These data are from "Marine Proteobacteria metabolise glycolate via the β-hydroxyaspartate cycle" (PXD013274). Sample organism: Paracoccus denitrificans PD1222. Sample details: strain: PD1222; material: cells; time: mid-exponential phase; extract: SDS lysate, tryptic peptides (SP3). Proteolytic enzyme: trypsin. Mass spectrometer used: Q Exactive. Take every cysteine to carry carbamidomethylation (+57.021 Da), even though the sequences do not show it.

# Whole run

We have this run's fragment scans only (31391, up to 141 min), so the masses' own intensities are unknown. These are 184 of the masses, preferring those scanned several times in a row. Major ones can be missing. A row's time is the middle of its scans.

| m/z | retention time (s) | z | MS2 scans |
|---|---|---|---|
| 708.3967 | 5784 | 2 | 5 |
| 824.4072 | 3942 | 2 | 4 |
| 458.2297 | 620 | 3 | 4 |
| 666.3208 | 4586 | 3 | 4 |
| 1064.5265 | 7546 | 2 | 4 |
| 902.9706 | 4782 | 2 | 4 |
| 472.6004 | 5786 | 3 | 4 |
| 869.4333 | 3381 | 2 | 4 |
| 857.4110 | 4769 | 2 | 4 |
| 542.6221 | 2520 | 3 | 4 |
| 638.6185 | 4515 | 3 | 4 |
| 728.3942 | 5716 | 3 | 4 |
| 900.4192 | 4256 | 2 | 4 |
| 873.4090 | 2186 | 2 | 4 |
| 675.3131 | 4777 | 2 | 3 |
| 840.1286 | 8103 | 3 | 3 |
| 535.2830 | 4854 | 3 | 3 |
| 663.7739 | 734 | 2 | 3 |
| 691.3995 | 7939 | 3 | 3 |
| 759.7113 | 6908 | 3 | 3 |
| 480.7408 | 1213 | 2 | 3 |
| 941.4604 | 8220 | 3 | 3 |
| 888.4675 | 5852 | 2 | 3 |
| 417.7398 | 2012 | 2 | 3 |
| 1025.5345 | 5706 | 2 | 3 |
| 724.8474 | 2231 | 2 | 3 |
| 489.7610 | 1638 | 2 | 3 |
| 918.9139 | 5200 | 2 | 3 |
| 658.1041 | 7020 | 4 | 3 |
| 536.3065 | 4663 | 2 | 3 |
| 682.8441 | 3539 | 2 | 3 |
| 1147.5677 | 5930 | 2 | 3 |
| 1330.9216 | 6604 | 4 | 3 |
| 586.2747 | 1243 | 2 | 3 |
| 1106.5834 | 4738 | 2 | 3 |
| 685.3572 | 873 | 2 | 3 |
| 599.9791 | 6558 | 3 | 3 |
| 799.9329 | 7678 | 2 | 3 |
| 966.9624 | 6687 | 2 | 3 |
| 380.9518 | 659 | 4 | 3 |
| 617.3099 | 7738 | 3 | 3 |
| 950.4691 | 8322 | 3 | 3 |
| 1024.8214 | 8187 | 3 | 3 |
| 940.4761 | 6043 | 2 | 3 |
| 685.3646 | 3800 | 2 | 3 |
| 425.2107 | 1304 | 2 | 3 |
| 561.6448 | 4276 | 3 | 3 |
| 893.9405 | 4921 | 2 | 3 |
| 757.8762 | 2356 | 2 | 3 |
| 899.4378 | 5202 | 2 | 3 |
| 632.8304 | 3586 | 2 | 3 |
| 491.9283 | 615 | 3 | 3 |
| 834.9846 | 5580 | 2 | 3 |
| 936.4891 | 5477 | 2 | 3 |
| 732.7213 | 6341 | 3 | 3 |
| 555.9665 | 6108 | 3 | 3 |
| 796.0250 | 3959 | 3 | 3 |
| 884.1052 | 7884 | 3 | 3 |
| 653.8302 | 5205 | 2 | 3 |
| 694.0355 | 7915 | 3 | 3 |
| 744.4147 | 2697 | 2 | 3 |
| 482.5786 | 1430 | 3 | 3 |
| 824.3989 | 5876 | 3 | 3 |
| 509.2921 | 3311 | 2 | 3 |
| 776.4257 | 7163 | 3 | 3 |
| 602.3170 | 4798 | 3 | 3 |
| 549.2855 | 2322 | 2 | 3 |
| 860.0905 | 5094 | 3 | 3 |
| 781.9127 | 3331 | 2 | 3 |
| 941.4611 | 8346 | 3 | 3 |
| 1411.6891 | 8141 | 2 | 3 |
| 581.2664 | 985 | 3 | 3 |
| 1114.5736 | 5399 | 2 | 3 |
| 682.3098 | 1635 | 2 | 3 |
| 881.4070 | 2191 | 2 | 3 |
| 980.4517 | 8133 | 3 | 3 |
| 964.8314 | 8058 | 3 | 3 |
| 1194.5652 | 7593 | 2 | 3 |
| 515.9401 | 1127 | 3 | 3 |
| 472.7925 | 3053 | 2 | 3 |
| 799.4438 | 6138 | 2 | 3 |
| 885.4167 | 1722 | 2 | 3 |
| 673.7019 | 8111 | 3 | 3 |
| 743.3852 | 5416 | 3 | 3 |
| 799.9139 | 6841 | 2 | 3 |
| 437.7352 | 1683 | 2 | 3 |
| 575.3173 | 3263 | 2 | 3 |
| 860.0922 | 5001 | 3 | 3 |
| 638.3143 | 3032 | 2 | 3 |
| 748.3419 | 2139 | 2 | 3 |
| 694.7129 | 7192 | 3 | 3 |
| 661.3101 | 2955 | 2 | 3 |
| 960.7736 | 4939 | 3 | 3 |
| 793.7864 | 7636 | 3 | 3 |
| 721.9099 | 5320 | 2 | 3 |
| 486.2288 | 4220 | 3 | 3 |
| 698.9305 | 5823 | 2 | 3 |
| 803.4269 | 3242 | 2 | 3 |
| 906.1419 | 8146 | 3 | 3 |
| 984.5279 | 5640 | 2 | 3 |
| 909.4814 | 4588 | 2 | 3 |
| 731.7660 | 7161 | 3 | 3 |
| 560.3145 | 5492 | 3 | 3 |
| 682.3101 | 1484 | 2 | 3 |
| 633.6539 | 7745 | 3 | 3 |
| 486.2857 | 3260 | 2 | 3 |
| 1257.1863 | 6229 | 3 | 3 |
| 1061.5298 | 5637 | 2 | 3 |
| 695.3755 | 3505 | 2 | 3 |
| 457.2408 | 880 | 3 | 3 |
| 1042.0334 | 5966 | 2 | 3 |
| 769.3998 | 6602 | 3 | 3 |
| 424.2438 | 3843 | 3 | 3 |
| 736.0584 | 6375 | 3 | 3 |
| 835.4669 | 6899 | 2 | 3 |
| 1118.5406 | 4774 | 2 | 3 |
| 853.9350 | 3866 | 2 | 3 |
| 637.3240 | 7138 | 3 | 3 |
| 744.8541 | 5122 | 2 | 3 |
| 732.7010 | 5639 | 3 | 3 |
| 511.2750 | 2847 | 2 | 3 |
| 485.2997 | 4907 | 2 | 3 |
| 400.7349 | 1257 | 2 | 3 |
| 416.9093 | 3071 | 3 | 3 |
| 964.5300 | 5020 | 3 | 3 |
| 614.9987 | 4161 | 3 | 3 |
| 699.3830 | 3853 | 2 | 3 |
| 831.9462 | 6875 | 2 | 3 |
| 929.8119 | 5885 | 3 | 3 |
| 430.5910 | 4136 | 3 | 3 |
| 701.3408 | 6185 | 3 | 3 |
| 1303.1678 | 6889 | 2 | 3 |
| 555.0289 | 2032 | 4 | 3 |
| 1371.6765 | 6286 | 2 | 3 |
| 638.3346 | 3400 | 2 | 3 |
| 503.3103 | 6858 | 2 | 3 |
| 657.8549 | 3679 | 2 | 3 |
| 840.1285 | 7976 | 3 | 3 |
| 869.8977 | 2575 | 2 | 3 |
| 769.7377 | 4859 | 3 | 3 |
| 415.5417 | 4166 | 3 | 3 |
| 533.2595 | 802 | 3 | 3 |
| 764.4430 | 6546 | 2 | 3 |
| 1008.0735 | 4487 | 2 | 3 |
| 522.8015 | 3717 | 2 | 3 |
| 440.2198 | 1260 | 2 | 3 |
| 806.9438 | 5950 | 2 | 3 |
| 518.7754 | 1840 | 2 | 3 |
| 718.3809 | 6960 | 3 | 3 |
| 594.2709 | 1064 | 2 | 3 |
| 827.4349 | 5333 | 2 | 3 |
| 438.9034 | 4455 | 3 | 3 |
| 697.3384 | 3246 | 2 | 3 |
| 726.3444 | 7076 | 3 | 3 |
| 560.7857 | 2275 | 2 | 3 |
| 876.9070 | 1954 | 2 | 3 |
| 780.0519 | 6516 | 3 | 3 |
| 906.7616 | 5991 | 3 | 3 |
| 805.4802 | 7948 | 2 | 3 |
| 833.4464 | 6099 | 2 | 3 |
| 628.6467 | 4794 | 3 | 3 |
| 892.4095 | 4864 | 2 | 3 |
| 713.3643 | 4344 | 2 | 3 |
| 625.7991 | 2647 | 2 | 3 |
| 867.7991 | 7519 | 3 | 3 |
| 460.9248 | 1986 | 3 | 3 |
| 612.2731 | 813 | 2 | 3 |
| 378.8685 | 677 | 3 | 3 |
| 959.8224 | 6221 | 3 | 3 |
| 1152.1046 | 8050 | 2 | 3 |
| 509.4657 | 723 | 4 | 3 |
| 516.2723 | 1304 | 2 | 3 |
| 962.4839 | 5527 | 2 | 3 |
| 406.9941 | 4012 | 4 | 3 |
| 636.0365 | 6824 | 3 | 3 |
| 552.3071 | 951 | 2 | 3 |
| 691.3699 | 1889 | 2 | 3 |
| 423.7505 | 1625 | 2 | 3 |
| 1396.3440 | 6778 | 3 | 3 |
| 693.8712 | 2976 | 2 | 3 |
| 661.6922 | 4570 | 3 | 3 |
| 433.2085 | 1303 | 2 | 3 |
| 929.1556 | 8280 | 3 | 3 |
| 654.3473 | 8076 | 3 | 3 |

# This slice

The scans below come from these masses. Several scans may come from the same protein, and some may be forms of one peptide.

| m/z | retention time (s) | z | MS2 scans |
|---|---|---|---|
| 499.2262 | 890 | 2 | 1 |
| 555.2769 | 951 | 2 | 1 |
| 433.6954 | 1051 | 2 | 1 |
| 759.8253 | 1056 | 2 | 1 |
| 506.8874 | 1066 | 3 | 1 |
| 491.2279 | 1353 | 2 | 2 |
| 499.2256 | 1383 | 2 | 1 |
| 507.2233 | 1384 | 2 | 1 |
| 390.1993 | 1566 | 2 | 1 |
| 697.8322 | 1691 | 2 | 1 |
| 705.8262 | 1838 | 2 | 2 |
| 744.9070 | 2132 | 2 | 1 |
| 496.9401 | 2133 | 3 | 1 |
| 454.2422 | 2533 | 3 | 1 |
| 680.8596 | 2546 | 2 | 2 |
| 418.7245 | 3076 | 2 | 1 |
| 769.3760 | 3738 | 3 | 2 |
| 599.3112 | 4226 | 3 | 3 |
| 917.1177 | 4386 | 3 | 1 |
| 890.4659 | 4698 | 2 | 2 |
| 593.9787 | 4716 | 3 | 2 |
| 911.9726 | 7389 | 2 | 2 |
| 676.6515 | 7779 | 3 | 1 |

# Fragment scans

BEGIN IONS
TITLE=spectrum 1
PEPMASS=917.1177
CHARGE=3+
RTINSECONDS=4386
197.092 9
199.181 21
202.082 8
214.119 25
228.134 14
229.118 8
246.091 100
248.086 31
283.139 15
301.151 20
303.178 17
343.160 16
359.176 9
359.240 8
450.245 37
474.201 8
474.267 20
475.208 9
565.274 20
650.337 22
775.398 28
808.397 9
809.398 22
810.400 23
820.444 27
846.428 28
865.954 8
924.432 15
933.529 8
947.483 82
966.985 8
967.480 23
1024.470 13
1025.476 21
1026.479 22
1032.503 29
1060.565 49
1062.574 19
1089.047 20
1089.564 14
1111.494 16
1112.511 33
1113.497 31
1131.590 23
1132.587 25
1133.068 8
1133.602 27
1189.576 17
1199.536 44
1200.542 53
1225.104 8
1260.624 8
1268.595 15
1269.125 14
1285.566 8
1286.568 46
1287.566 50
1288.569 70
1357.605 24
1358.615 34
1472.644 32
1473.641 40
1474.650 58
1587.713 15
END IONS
Rank 1: VNSANSLMSDTAGKNQAITASVDDALR
Reliability: near certain
Protein: fructose-bisphosphate aldolase (Pden_1920, A1B3C0)
What each peak is: {"b2-17": 197.092, "b2": 214.119, "b3-18": 283.139, "b3": 301.151, "y3": 359.240, "y4": 474.267, "y7": 775.398, "y8": 846.428, "y17^2+": 865.954, "y9": 947.483, "y19^2+": 966.985, "y20^2+": 1032.503, "y10": 1060.565, "y21^2+": 1089.047, "y11": 1131.590, "y11 isotope": 1132.587, "y23^2+": 1189.576, "y24^2+": 1225.104}
Further peaks fit a co-eluting peptide: LLDDDEAEIAVSVSETK (2+), giving y6 650.337, y8 820.444, y9 933.529, y10 1062.574, y11 1133.602

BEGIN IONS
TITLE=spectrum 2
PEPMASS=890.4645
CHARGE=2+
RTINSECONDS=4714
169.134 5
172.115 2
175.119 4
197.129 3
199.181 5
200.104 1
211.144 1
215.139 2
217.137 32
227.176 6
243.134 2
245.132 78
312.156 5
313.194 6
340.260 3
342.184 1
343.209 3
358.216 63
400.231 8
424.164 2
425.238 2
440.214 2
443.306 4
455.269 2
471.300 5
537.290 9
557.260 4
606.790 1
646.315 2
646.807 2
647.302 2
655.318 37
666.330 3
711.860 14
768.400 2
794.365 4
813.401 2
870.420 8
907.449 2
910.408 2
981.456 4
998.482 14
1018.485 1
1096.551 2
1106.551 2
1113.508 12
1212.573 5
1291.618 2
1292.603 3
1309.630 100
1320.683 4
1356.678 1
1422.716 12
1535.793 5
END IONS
Rank 1: MIILPVDQGFEHGPAR
Reliability: near certain
Protein: fructose-bisphosphate aldolase (Pden_1920, A1B3C0)
What each peak is: {"internal PV-28": 169.134, "y1": 175.119, "internal PV": 197.129, "internal II-28": 199.181, "internal LP": 211.144, "a2": 217.137, "internal II": 227.176, "b2": 245.132, "internal PVD": 312.156, "internal IIL": 340.260, "y3": 343.209, "b3": 358.216, "y4": 400.231, "internal LPVD": 425.238, "internal PVDQ": 440.214, "a4": 443.306, "b4": 471.300, "y5": 537.290, "y10^2+": 557.260, "y11^2+": 606.790, "y12-18^2+": 646.315, "y12-17^2+": 646.807, "y12^2+": 655.318, "y6": 666.330, "y13^2+": 711.860, "y14^2+": 768.400, "y7": 813.401, "y8": 870.420, "y9-17": 981.456, "y9": 998.482, "y10": 1113.508, "y11": 1212.573, "y12-18": 1291.618, "y12-17": 1292.603, "y12": 1309.630, "y13": 1422.716, "y14": 1535.793}

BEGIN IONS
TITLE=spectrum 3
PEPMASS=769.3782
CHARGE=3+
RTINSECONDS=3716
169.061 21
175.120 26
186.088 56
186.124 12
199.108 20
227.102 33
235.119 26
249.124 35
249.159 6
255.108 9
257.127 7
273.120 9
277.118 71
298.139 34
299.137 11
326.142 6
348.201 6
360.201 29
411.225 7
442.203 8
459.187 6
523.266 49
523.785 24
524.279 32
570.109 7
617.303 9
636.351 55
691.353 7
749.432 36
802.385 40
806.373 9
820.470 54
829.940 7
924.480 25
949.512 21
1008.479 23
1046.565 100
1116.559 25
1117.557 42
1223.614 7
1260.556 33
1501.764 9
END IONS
Rank 1: ANSADPHLGPDGQPEALLYGQR
Reliability: near certain
Protein: DUF4202 domain-containing protein (Pden_2333, A1B4I0)
What each peak is: {"b2-17": 169.061, "y1": 175.120, "b2": 186.088, "internal PE-28": 199.108, "internal PE": 227.102, "internal PH": 235.119, "b3-18": 255.108, "b3": 273.120, "internal PEA": 298.139, "y3": 360.201, "internal PEAL": 411.225, "b5": 459.187, "y4": 523.266, "y9^2+": 523.785, "internal PHLGPD": 617.303, "y5": 636.351, "y6": 749.432, "y7": 820.470, "y17^2+": 924.480, "y8": 949.512, "y9": 1046.565, "b13": 1260.556}

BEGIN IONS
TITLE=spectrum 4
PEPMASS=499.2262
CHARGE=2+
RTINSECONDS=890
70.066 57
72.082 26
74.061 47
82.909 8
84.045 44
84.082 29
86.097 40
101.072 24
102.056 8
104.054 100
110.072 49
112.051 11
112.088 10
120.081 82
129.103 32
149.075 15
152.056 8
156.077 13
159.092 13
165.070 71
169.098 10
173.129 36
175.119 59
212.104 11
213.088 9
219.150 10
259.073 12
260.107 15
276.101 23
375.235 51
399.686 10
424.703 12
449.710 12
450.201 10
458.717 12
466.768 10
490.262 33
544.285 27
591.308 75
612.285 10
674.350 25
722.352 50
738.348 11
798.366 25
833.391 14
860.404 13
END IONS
Rank 1: M(+15.99)QMTDTVR
Reliability: near certain
Protein: fructose-bisphosphate aldolase (Pden_1920, A1B3C0)
What each peak is: {"immonium V": 72.082, "immonium T": 74.061, "immonium Q-17": 84.045, "immonium Q": 101.072, "immonium M": 104.054, "immonium R-17": 112.088, "y1": 175.119, "b2-64": 212.104, "b2-17": 259.073, "b2": 276.101, "y3": 375.235, "y4": 490.262, "y5": 591.308, "y6": 722.352}

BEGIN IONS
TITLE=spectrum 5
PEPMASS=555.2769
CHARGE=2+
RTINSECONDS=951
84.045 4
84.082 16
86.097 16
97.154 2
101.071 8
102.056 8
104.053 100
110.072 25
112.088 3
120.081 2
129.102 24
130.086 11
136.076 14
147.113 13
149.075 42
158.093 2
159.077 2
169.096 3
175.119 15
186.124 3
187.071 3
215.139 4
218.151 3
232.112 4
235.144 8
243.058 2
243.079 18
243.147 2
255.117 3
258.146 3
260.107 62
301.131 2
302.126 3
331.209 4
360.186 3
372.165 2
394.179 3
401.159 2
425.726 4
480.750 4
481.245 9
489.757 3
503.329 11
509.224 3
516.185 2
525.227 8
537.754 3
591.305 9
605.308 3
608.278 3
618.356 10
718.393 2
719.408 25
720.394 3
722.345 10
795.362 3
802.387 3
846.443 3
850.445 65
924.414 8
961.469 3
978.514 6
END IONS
Rank 1: MQMTDTVRK
Reliability: near certain
Protein: fructose-bisphosphate aldolase (Pden_1920, A1B3C0)
What each peak is: {"immonium Q-17": 84.045, "immonium K-17": 84.082, "immonium Q": 101.071, "immonium M": 104.053, "immonium R-17": 112.088, "y1-18": 129.102, "y1-17": 130.086, "y1": 147.113, "a2": 232.112, "b2-17": 243.079, "b2": 260.107, "y7^2+": 425.726, "y8-18^2+": 480.750, "y8-17^2+": 481.245, "y8^2+": 489.757, "y4": 503.329, "y5": 618.356, "y6": 719.408, "y7": 850.445, "y8-17": 961.469, "y8": 978.514}

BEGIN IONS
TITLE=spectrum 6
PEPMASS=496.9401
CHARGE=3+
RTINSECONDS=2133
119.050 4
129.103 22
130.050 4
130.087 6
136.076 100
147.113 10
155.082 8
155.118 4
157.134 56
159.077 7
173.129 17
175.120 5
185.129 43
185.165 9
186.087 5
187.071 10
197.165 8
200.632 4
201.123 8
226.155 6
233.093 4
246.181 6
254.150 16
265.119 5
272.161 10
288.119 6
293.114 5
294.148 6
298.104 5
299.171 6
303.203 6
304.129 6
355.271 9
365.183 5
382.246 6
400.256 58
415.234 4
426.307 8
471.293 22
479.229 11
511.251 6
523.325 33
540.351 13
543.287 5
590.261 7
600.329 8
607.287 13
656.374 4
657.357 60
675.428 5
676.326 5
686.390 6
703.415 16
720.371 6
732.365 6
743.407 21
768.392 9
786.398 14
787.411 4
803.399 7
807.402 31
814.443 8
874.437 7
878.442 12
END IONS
Rank 1: KILANYEGEAPGVK
Reliability: near certain
Protein: fructose-bisphosphate aldolase (Pden_1920, A1B3C0)
What each peak is: {"y1-18": 129.103, "y1-17": 130.087, "immonium Y": 136.076, "y1": 147.113, "internal PG": 155.082, "internal EG-28": 159.077, "internal AN": 186.087, "internal EG": 187.071, "y4^2+": 200.632, "y2": 246.181, "internal PGV": 254.150, "internal YE-28": 265.119, "internal YE": 293.114, "internal LAN": 299.171, "y3": 303.203, "b3": 355.271, "y4-18": 382.246, "y4": 400.256, "b4": 426.307, "y5": 471.293, "b5-17": 523.325, "b5": 540.351, "y7": 657.357, "b6-17": 686.390, "b6": 703.415, "y8-18": 768.392, "y8": 786.398, "b7-18": 814.443}
Further peaks fit a co-eluting peptide: LASLQNAM(+15.99)K (2+), giving b2 185.129, b3 272.161, y2 294.148, y3 365.183, y4 479.229, y5 607.287, y6 720.371, y7 807.402, y8 878.442

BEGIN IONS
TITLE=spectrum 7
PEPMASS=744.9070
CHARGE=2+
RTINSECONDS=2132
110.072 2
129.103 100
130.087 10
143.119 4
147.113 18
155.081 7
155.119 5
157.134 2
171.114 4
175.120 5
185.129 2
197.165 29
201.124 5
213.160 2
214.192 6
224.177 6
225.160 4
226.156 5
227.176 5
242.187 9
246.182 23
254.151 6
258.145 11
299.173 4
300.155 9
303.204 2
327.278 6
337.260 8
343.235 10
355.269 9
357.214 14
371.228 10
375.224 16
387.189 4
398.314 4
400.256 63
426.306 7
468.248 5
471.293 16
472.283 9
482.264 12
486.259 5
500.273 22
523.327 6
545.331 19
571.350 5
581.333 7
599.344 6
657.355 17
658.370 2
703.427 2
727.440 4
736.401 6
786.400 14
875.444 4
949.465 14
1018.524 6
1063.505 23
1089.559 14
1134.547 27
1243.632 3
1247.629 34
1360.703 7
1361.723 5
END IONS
Same neutral mass as scan 6, at another charge and at about the same time. Recurring here: that scan's b4, y1, y2, y3, y4, y5, y7 and y8.
Rank 1: KILANYEGEAPGVK
Reliability: near certain
Protein: fructose-bisphosphate aldolase (Pden_1920, A1B3C0)
What each peak is: {"y1-18": 129.103, "y1-17": 130.087, "y1": 147.113, "internal PG": 155.081, "internal LA-28": 157.134, "internal LA": 185.129, "a2": 214.192, "b2-18": 224.177, "b2-17": 225.160, "internal IL": 227.176, "b2": 242.187, "y2": 246.182, "internal PGV": 254.151, "internal LAN": 299.173, "y3": 303.204, "a3": 327.278, "b3-18": 337.260, "b3": 355.269, "a4": 398.314, "y4": 400.256, "b4": 426.306, "y5": 471.293, "b5-17": 523.327, "y7": 657.355, "parent-17^2+": 736.401, "y8": 786.400, "y9": 949.465, "b9": 1018.524, "y10": 1063.505, "b10": 1089.559, "y11": 1134.547, "b12": 1243.632, "y12": 1247.629, "y13": 1360.703}

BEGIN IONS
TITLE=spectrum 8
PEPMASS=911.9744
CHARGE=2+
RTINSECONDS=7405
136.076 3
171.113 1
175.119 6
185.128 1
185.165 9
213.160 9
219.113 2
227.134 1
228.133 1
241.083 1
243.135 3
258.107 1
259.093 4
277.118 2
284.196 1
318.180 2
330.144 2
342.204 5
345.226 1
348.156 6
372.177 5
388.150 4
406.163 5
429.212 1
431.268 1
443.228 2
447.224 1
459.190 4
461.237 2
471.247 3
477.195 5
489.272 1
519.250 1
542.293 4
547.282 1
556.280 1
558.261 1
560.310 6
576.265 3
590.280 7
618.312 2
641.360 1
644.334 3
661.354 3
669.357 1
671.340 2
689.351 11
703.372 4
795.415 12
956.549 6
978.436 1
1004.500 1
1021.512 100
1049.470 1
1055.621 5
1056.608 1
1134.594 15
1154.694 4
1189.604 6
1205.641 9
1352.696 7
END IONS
Rank 1: VLEEFAIPEPFSAAFR
Reliability: near certain
Protein: DUF4202 domain-containing protein (Pden_2333, A1B4I0)
What each peak is: {"y1": 175.119, "internal AI": 185.128, "a2": 185.165, "b2": 213.160, "internal FA": 219.113, "internal EE-18": 241.083, "internal LE": 243.135, "internal EE": 259.093, "internal EF": 277.118, "internal EFA-18": 330.144, "b3": 342.204, "internal EFA": 348.156, "internal LEE": 372.177, "internal EEF-18": 388.150, "internal EEF": 406.163, "internal EFAI": 461.237, "b4": 471.247, "internal EEFA": 477.195, "internal PEPFS": 558.261, "b5": 618.312, "a6": 661.354, "b6-18": 671.340, "b6": 689.351, "y7": 795.415, "y9": 1021.512, "y10": 1134.594, "y11": 1205.641, "y12": 1352.696}

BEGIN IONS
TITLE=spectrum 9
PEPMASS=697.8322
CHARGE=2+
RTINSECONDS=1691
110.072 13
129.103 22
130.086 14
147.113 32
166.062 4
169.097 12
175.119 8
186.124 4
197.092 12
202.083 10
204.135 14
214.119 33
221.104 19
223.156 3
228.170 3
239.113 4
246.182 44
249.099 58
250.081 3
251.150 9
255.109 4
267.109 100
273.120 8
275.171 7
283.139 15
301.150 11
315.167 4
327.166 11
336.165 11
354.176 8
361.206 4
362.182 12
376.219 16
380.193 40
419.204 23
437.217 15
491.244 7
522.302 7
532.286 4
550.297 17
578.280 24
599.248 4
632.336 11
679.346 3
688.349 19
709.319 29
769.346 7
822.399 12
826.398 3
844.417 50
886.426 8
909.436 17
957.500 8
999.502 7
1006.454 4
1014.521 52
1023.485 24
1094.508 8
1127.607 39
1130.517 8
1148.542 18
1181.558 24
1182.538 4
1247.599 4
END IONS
Rank 1: VNSANSLMSDTAGK
Reliability: near certain
Protein: fructose-bisphosphate aldolase (Pden_1920, A1B3C0)
What each peak is: {"y1-18": 129.103, "y1-17": 130.086, "y1": 147.113, "a2": 186.124, "b2-17": 197.092, "y2": 204.135, "b2": 214.119, "internal NSA-18": 255.109, "internal NSA": 273.120, "y3": 275.171, "b3-18": 283.139, "b3": 301.150, "internal NSL": 315.167, "b4-18": 354.176, "y4": 376.219, "y5": 491.244, "y6": 578.280, "y7": 709.319, "y8": 822.399, "y9": 909.436, "y10-17": 1006.454, "y10": 1023.485, "y11": 1094.508, "y12": 1181.558}
Further peaks fit a co-eluting peptide: EHLGLPDRDDVK (2+), giving y2 246.182, b2 267.109, y3 361.206, b3 380.193, b4 437.217, b5 550.297, y5 632.336, y7 844.417, y8 957.500, y9 1014.521, y10 1127.607, b10 1148.542, b11 1247.599

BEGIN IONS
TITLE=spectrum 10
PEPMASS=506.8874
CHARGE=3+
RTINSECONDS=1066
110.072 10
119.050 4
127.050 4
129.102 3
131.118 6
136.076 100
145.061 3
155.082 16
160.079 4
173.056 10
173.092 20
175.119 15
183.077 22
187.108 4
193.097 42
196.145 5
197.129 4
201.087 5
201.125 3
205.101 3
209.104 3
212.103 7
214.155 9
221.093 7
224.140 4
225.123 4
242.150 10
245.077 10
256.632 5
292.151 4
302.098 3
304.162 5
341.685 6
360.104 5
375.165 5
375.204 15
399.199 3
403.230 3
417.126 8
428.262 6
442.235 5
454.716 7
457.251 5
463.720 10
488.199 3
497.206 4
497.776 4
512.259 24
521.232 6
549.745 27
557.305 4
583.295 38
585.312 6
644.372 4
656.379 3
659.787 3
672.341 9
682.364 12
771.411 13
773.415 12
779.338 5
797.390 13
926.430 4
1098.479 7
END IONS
Rank 1: EAGYGDEDVAHAER
Reliability: near certain
Protein: DUF4202 domain-containing protein (Pden_2333, A1B4I0)
What each peak is: {"immonium H": 110.072, "immonium Y": 136.076, "internal GD-28": 145.061, "internal GD": 173.056, "a2": 173.092, "y1": 175.119, "b2-18": 183.077, "internal GY-28": 193.097, "b2": 201.087, "internal AH": 209.104, "internal GY": 221.093, "internal DE": 245.077, "y4^2+": 256.632, "y5^2+": 292.151, "internal GDE": 302.098, "y2": 304.162, "y6^2+": 341.685, "internal DED": 360.104, "y7^2+": 399.199, "internal GDED": 417.126, "y8-18^2+": 454.716, "y8^2+": 463.720, "y4": 512.259, "y9^2+": 521.232, "y10^2+": 549.745, "y5": 583.295, "y12^2+": 659.787, "y6": 682.364, "y7": 797.390, "y8": 926.430, "y10": 1098.479}

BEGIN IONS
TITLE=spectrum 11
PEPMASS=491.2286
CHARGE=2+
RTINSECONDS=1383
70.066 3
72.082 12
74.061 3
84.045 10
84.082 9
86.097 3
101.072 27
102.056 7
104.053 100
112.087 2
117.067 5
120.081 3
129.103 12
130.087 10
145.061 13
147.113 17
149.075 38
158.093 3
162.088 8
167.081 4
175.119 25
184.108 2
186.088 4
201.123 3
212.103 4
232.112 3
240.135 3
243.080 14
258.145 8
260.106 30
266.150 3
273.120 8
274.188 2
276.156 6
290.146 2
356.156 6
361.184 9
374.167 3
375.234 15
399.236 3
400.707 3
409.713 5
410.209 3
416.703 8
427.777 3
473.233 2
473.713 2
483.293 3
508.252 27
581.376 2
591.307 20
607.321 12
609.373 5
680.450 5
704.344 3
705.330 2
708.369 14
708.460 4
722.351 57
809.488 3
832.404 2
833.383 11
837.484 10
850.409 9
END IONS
Against scan 4, this peptide measures about 16.00 Da lighter. The peaks in common include scan 4's y1, y3, y5 and y6. Moved by the same mass: that scan's b2 to 260.106.
Rank 1: MQMTDTVR
Reliability: near certain
Protein: fructose-bisphosphate aldolase (Pden_1920, A1B3C0)
What each peak is: {"immonium V": 72.082, "immonium T": 74.061, "immonium Q-17": 84.045, "immonium Q": 101.072, "immonium M": 104.053, "immonium R-17": 112.087, "y1-17": 158.093, "y1": 175.119, "internal TV": 201.123, "a2": 232.112, "b2-17": 243.080, "b2": 260.106, "y2": 274.188, "y3": 375.234, "y7-18^2+": 416.703, "y4-17": 473.233, "y5": 591.307, "y6-18": 704.344, "y6-17": 705.330, "y6": 722.351, "y7-18": 832.404, "y7-17": 833.383, "y7": 850.409}

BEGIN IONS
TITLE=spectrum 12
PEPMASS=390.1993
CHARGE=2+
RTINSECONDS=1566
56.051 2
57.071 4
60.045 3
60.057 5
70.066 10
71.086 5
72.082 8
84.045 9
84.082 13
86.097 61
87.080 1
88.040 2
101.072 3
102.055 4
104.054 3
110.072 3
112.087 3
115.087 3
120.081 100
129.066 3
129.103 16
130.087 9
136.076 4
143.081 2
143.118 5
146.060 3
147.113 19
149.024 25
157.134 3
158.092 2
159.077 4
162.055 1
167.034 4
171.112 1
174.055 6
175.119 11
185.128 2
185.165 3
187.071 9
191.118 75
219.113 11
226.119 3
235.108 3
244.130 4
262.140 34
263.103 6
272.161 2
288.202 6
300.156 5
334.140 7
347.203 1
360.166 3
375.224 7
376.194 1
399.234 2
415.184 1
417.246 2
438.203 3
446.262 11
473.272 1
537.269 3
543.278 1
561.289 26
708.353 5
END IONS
Rank 1: AFDAIDK
Reliability: near certain
Protein: DUF4202 domain-containing protein (Pden_2333, A1B4I0)
What each peak is: {"immonium K-17": 84.082, "immonium L/I": 86.097, "immonium D": 88.040, "immonium F": 120.081, "y1-18": 129.103, "y1-17": 130.087, "y1": 147.113, "internal AI-28": 157.134, "internal DA-28": 159.077, "internal AI": 185.128, "internal DA": 187.071, "a2": 191.118, "b2": 219.113, "internal FD-28": 235.108, "y2-18": 244.130, "y2": 262.140, "internal FD": 263.103, "internal DAI": 300.156, "b3": 334.140, "y3": 375.224, "internal DAID": 415.184, "y4": 446.262, "y5-18": 543.278, "y5": 561.289, "y6": 708.353}

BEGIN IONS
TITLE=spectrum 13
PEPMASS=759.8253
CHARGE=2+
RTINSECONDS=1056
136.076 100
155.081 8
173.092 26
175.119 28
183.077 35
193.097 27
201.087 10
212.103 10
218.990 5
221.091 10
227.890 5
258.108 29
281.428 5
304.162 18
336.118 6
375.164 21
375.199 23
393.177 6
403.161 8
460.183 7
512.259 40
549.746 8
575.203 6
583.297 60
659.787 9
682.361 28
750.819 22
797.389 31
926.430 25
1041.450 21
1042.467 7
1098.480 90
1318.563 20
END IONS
The same neutral mass as scan 10, in a different charge state and at about the same time. The peaks in common include that scan's y4, y5, y6, y7, y8, y10, y10^2+ and y12^2+.
Rank 1: EAGYGDEDVAHAER
Reliability: near certain
Protein: DUF4202 domain-containing protein (Pden_2333, A1B4I0)
What each peak is: {"immonium Y": 136.076, "a2": 173.092, "y1": 175.119, "b2-18": 183.077, "internal GY-28": 193.097, "b2": 201.087, "internal GY": 221.091, "b3": 258.108, "y2": 304.162, "internal YGD": 336.118, "y3": 375.199, "b4-18": 403.161, "b5-18": 460.183, "y4": 512.259, "y10^2+": 549.746, "b6-18": 575.203, "y5": 583.297, "y12^2+": 659.787, "y6": 682.361, "parent-18^2+": 750.819, "y7": 797.389, "y8": 926.430, "y9": 1041.450, "y10": 1098.480, "y12": 1318.563}

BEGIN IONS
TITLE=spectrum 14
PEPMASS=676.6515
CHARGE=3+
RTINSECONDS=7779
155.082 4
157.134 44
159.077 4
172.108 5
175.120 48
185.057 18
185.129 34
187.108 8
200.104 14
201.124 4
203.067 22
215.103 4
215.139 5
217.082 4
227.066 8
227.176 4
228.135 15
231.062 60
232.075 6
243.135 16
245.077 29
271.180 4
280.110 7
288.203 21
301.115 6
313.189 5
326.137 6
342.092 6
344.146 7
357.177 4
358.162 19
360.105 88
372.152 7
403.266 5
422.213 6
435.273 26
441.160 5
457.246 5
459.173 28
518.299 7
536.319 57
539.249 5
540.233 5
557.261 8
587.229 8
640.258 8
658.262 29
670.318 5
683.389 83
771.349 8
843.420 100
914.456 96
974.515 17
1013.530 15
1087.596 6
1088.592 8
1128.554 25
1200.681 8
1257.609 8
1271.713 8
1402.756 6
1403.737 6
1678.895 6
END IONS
Rank 1: DDEVQALEDVACFTFIR
Reliability: near certain
Protein: DUF4202 domain-containing protein (Pden_2333, A1B4I0)
What each peak is: {"internal AL-28": 157.134, "internal QA-28": 172.108, "y1": 175.120, "internal AL": 185.129, "internal DV-28": 187.108, "internal QA": 200.104, "a2": 203.067, "internal DV": 215.103, "internal LE-28": 215.139, "internal DE-28": 217.082, "internal DE-18": 227.066, "internal VQ": 228.135, "b2": 231.062, "internal AC": 232.075, "internal LE": 243.135, "internal DE": 245.077, "y2-17": 271.180, "y2": 288.203, "internal QAL": 313.189, "internal DEV-18": 326.137, "b3-18": 342.092, "internal DEV": 344.146, "internal EVQ": 357.177, "internal LED": 358.162, "b3": 360.105, "y6^2+": 422.213, "y3": 435.273, "b4-18": 441.160, "b4": 459.173, "y4": 536.319, "b5": 587.229, "b6-18": 640.258, "y5": 683.389, "b7": 771.349, "y6": 843.420, "y7": 914.456, "y8": 1013.530, "y9": 1128.554}

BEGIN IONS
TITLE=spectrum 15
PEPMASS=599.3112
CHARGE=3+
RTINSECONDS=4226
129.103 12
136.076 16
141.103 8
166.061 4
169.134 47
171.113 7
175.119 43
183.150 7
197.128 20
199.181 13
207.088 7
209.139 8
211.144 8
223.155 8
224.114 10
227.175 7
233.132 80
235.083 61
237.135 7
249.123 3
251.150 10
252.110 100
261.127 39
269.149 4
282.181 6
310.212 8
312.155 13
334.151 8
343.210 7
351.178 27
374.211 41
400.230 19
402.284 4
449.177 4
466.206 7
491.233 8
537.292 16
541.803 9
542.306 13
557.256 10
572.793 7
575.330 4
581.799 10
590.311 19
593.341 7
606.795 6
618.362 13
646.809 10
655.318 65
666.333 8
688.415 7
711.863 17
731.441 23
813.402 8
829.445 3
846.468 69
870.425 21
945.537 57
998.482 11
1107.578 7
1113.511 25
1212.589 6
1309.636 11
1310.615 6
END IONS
Relative to scan 2, this peptide measures about 16.00 Da heavier. Shared peaks include scan 2's y9, y10, y10^2+, y11, y11^2+, y12, y12^2+ and y13^2+. Moved by the same mass: scan 2's b2 to 261.127, b3 to 374.211.
Rank 1: M(+15.99)IILPVDQGFEHGPAR
Reliability: near certain
Protein: fructose-bisphosphate aldolase (Pden_1920, A1B3C0)
What each peak is: {"y1": 175.119, "b2-64": 197.128, "a2": 233.132, "b2": 261.127, "y5^2+": 269.149, "b3-64": 310.212, "internal PVD": 312.155, "y3": 343.210, "b3": 374.211, "y4": 400.230, "y9-17^2+": 491.233, "y5": 537.292, "y10^2+": 557.256, "y11^2+": 606.795, "y12-17^2+": 646.809, "y12^2+": 655.318, "y6": 666.333, "y13^2+": 711.863, "y7": 813.402, "y8": 870.425, "y9": 998.482, "y10": 1113.511, "y11": 1212.589, "y12": 1309.636}

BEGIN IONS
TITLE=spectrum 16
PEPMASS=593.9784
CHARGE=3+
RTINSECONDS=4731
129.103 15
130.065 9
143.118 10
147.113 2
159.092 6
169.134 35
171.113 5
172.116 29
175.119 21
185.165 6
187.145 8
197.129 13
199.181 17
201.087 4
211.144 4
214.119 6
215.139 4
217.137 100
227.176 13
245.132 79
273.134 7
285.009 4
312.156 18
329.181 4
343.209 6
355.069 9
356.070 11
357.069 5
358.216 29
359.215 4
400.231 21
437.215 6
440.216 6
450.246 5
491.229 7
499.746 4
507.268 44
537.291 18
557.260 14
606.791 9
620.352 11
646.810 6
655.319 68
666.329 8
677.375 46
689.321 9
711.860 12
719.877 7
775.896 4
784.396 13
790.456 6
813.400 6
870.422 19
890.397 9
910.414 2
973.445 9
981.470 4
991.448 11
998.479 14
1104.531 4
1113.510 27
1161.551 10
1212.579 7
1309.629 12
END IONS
Same neutral mass as scan 2, at another charge and at about the same time. Shared peaks include that scan's y9, y10, y10^2+, y11, y11^2+, y12, y12^2+ and y13^2+.
Rank 1: MIILPVDQGFEHGPAR
Reliability: near certain
Protein: fructose-bisphosphate aldolase (Pden_1920, A1B3C0)
What each peak is: {"internal PV-28": 169.134, "y1": 175.119, "internal PV": 197.129, "internal II-28": 199.181, "internal LP": 211.144, "a2": 217.137, "internal II": 227.176, "b2": 245.132, "internal PVD": 312.156, "y3": 343.209, "b3": 358.216, "y4": 400.231, "internal PVDQ": 440.216, "y9-17^2+": 491.229, "y9^2+": 499.746, "y5": 537.291, "y10^2+": 557.260, "y11^2+": 606.791, "y12-17^2+": 646.810, "y12^2+": 655.319, "y6": 666.329, "y13^2+": 711.860, "y7": 813.400, "y8": 870.422, "y9": 998.479, "y10": 1113.510, "y11": 1212.579, "y12": 1309.629}

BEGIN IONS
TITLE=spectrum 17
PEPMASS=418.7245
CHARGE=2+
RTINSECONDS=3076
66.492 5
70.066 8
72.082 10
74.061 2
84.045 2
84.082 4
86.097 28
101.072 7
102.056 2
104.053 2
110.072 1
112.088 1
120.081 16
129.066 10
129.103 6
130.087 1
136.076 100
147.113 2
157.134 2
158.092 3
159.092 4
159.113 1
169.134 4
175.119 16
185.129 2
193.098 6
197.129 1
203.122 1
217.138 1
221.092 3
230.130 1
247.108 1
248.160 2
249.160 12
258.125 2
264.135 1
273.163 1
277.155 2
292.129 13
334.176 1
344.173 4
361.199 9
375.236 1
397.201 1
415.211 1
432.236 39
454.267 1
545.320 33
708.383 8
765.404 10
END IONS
Rank 1: AGYLAWR
Reliability: near certain
Protein: DUF4202 domain-containing protein (Pden_2333, A1B4I0)
What each peak is: {"immonium L/I": 86.097, "a2": 101.072, "immonium R-17": 112.088, "b2": 129.066, "immonium Y": 136.076, "internal LA-28": 157.134, "y1-17": 158.092, "immonium W": 159.092, "y1": 175.119, "internal LA": 185.129, "internal GY-28": 193.098, "internal GY": 221.092, "internal AW-28": 230.130, "internal YL-28": 249.160, "internal AW": 258.125, "a3": 264.135, "y4^2+": 273.163, "internal YL": 277.155, "b3": 292.129, "internal GYL": 334.176, "y2-17": 344.173, "y2": 361.199, "y3-17": 415.211, "y3": 432.236, "y4": 545.320, "y5": 708.383, "y6": 765.404}

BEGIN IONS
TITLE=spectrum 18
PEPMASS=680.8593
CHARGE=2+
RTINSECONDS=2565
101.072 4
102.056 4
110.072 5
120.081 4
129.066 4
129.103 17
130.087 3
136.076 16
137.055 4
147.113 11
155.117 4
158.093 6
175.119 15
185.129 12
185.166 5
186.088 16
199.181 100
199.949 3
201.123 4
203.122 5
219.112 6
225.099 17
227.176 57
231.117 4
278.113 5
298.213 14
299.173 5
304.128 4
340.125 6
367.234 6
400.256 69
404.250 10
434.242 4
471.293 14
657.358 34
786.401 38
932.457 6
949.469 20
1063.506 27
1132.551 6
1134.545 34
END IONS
Relative to scan 6, the neutral mass is about 128.09 Da lighter. Shared peaks include that scan's y1, y4, y5, y7 and y8. Moved by the same mass: that scan's b3 to 227.176 (b2 here), b4 to 298.213 (b3 here).
Rank 1: ILANYEGEAPGVK
Reliability: near certain
Protein: fructose-bisphosphate aldolase (Pden_1920, A1B3C0)
What each peak is: {"immonium E": 102.056, "y1-18": 129.103, "y1-17": 130.087, "immonium Y": 136.076, "y1": 147.113, "internal AN-28": 158.093, "internal LA": 185.129, "internal AN": 186.088, "a2": 199.181, "b2": 227.176, "internal NY": 278.113, "b3": 298.213, "internal LAN": 299.173, "y4": 400.256, "y5": 471.293, "y7": 657.358, "y8": 786.401, "y9": 949.469, "y10": 1063.506, "y11": 1134.545}

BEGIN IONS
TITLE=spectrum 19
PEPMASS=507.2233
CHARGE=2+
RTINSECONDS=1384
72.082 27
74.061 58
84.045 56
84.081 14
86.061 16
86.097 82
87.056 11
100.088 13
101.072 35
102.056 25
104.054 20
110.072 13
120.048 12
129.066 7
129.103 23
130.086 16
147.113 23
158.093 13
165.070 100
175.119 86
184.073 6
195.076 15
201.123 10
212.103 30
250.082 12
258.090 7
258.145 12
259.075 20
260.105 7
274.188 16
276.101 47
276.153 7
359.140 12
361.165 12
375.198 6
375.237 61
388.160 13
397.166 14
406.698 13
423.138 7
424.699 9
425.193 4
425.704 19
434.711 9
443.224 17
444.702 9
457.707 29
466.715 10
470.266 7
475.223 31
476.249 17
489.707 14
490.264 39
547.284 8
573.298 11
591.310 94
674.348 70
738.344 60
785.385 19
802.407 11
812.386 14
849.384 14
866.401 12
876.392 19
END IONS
Relative to scan 4, the neutral mass is about 15.99 Da heavier. Shared peaks include that scan's b2, y1, y3, y4 and y5. Moved by the same mass: that scan's y6 to 738.344.
Rank 1: M(+15.99)QM(+15.99)TDTVR
Reliability: near certain
Protein: fructose-bisphosphate aldolase (Pden_1920, A1B3C0)
What each peak is: {"immonium V": 72.082, "immonium T": 74.061, "immonium Q-17": 84.045, "immonium Q": 101.072, "immonium M": 104.054, "a1": 120.048, "y1-17": 158.093, "y1": 175.119, "b2-64": 212.103, "b2-18": 258.090, "b2-17": 259.075, "y2": 274.188, "b2": 276.101, "b3-64": 359.140, "y6-17^2+": 361.165, "y3": 375.237, "b3": 423.138, "y7-18^2+": 424.699, "y7-17^2+": 425.193, "parent-64^2+": 475.223, "y4": 490.264, "y5-18": 573.298, "y5": 591.310, "y6-64": 674.348, "y6": 738.344, "y7-64": 802.407, "y7-17": 849.384, "y7": 866.401}

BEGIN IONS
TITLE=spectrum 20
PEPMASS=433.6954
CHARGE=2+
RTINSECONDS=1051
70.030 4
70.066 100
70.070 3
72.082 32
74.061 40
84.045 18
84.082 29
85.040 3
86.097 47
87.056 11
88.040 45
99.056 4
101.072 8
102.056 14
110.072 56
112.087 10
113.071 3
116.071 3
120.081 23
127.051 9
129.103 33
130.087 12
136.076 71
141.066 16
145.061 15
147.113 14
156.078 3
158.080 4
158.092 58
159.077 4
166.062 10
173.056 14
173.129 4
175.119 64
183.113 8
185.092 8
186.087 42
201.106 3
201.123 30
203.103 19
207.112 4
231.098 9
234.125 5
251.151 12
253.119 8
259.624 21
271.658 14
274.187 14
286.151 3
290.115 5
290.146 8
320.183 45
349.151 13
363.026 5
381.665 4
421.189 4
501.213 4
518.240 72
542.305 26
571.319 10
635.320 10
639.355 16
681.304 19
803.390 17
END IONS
Rank 1: NAYPMDR
Reliability: near certain
Protein: DUF4202 domain-containing protein (Pden_2333, A1B4I0)
What each peak is: {"immonium P": 70.066, "a1": 87.056, "immonium D": 88.040, "immonium R-17": 112.087, "immonium Y": 136.076, "a2": 158.092, "y1": 175.119, "b2": 186.087, "y4^2+": 259.624, "y2": 290.146, "b3": 349.151, "y3": 421.189, "y4-17": 501.213, "y4": 518.240, "y5": 681.304}

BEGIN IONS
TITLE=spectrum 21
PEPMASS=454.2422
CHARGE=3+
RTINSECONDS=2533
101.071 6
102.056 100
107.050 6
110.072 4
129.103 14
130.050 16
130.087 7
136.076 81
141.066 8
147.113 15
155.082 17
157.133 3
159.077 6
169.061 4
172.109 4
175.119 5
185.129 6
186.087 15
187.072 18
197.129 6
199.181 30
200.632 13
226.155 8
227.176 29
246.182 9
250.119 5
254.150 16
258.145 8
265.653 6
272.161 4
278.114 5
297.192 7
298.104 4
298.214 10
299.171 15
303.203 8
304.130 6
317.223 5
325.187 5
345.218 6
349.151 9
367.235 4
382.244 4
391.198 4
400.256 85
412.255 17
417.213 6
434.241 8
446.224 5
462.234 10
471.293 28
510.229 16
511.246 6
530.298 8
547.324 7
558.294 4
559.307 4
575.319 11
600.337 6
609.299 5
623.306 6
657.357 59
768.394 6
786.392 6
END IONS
The same neutral mass as scan 18, in a different charge state. Recurring here: that scan's b2, b3, y1, y4, y5 and y7.
Rank 1: ILANYEGEAPGVK
Reliability: near certain
Protein: fructose-bisphosphate aldolase (Pden_1920, A1B3C0)
What each peak is: {"immonium E": 102.056, "y1-18": 129.103, "y1-17": 130.087, "immonium Y": 136.076, "y1": 147.113, "internal PG": 155.082, "internal LA-28": 157.133, "internal EG-28": 159.077, "internal EG-18": 169.061, "internal LA": 185.129, "internal AN": 186.087, "internal EG": 187.072, "a2": 199.181, "y4^2+": 200.632, "b2": 227.176, "y2": 246.182, "internal NY-28": 250.119, "internal PGV": 254.150, "internal NY": 278.114, "b3": 298.214, "internal LAN": 299.171, "y3": 303.203, "internal APGV": 325.187, "internal ANY": 349.151, "y4-18": 382.244, "y4": 400.256, "b4": 412.255, "internal LANY": 462.234, "y5": 471.293, "a5": 547.324, "b5-17": 558.294, "b5": 575.319, "y6": 600.337, "y7": 657.357, "y8-18": 768.394}

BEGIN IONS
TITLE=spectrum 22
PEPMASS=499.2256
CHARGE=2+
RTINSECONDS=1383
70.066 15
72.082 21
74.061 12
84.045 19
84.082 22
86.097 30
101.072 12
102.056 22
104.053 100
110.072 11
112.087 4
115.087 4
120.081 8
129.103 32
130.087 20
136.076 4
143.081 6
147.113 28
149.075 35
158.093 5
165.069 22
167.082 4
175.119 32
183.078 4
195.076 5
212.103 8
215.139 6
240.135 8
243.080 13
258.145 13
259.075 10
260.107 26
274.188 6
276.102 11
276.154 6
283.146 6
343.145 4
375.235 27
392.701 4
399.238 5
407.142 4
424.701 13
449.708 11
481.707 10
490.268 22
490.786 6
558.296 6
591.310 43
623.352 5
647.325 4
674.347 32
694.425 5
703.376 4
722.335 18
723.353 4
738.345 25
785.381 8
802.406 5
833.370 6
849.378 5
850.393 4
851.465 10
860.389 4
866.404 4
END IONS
The same precursor as scan 4, but 8 min later. A modification may sit on another residue here, which would move the fragments between the two sites. Shared peaks include that scan's y1, y3 and y5.
Rank 1: MQM(+15.99)TDTVR
Reliability: near certain
Protein: fructose-bisphosphate aldolase (Pden_1920, A1B3C0)
What each peak is: {"immonium V": 72.082, "immonium T": 74.061, "immonium Q-17": 84.045, "immonium Q": 101.072, "immonium M": 104.053, "immonium R-17": 112.087, "y1-17": 158.093, "y1": 175.119, "b2-17": 243.080, "b2": 260.107, "y2": 274.188, "b3-64": 343.145, "y3": 375.235, "b3": 407.142, "y7-18^2+": 424.701, "y5": 591.310, "y6-64": 674.347, "y6": 738.345, "y7-64": 802.406, "y7-17": 849.378, "y7": 866.404}

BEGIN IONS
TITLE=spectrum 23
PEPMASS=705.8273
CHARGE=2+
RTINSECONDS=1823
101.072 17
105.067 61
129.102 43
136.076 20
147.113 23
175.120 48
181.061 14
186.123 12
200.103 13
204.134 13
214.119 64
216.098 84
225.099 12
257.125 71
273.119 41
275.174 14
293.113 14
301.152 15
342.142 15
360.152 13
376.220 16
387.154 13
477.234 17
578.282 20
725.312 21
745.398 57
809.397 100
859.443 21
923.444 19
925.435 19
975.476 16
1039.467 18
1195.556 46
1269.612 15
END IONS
Compared with scan 9, this peptide measures about 15.99 Da heavier. Shared peaks include that scan's b2, b3, y1, y2, y3, y4 and y6. Moved by the same mass: that scan's y7 to 725.312, y9 to 925.435, y10 to 1039.467.
Rank 1: VNSANSLM(+15.99)SDTAGK
Reliability: near certain
Protein: fructose-bisphosphate aldolase (Pden_1920, A1B3C0)
What each peak is: {"y1-18": 129.102, "y1": 147.113, "a2": 186.123, "y2": 204.134, "b2": 214.119, "y3": 275.174, "b3": 301.152, "y4": 376.220, "y6": 578.282, "y7": 725.312, "y9": 925.435, "y10-64": 975.476, "y10": 1039.467}
Further peaks fit a co-eluting peptide: SQGSQNPYNM(+15.99)IR (2+), giving y1 175.120, b2 216.098, b3 273.119, b4 360.152, y6 809.397, y7 923.444, y10 1195.556

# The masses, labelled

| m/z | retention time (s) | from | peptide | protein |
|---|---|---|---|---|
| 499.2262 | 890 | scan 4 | M(+15.99)QMTDTVR | fructose-bisphosphate aldolase (A1B3C0) |
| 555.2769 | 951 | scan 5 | MQMTDTVRK | fructose-bisphosphate aldolase (A1B3C0) |
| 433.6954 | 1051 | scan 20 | NAYPMDR | DUF4202 domain-containing protein (A1B4I0) |
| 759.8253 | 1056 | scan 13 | EAGYGDEDVAHAER | DUF4202 domain-containing protein (A1B4I0) |
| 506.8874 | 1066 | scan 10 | EAGYGDEDVAHAER | DUF4202 domain-containing protein (A1B4I0) |
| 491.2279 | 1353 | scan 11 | MQMTDTVR | fructose-bisphosphate aldolase (A1B3C0) |
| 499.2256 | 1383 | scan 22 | MQM(+15.99)TDTVR | fructose-bisphosphate aldolase (A1B3C0) |
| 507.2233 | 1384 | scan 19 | M(+15.99)QM(+15.99)TDTVR | fructose-bisphosphate aldolase (A1B3C0) |
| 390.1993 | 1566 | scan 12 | AFDAIDK | DUF4202 domain-containing protein (A1B4I0) |
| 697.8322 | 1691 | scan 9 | VNSANSLMSDTAGK | fructose-bisphosphate aldolase (A1B3C0) |
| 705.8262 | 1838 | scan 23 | VNSANSLM(+15.99)SDTAGK | fructose-bisphosphate aldolase (A1B3C0) |
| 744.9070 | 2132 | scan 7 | KILANYEGEAPGVK | fructose-bisphosphate aldolase (A1B3C0) |
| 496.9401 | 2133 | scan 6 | KILANYEGEAPGVK | fructose-bisphosphate aldolase (A1B3C0) |
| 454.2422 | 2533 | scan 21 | ILANYEGEAPGVK | fructose-bisphosphate aldolase (A1B3C0) |
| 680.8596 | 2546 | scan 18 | ILANYEGEAPGVK | fructose-bisphosphate aldolase (A1B3C0) |
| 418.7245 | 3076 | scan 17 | AGYLAWR | DUF4202 domain-containing protein (A1B4I0) |
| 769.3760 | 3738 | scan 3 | ANSADPHLGPDGQPEALLYGQR | DUF4202 domain-containing protein (A1B4I0) |
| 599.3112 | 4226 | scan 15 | M(+15.99)IILPVDQGFEHGPAR | fructose-bisphosphate aldolase (A1B3C0) |
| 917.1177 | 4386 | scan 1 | VNSANSLMSDTAGKNQAITASVDDALR | fructose-bisphosphate aldolase (A1B3C0) |
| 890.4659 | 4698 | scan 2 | MIILPVDQGFEHGPAR | fructose-bisphosphate aldolase (A1B3C0) |
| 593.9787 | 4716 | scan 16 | MIILPVDQGFEHGPAR | fructose-bisphosphate aldolase (A1B3C0) |
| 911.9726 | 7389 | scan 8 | VLEEFAIPEPFSAAFR | DUF4202 domain-containing protein (A1B4I0) |
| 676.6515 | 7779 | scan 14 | DDEVQALEDVACFTFIR | DUF4202 domain-containing protein (A1B4I0) |

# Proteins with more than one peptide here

- Scans 1, 2, 4, 5, 6, 7, 9, 11, 15, 16, 18, 19, 21, 22 and 23: 7 peptides of fructose-bisphosphate aldolase (Pden_1920, A1B3C0). These scans cover residues 1-22, 40-55 and 105-131 of its 309 residues.
- Scans 3, 8, 10, 12, 13, 14, 17 and 20: 7 peptides of DUF4202 domain-containing protein (Pden_2333, A1B4I0). These scans cover residues 7-35, 68-81, 98-111, 121-137 and 171-186 of its 187 residues.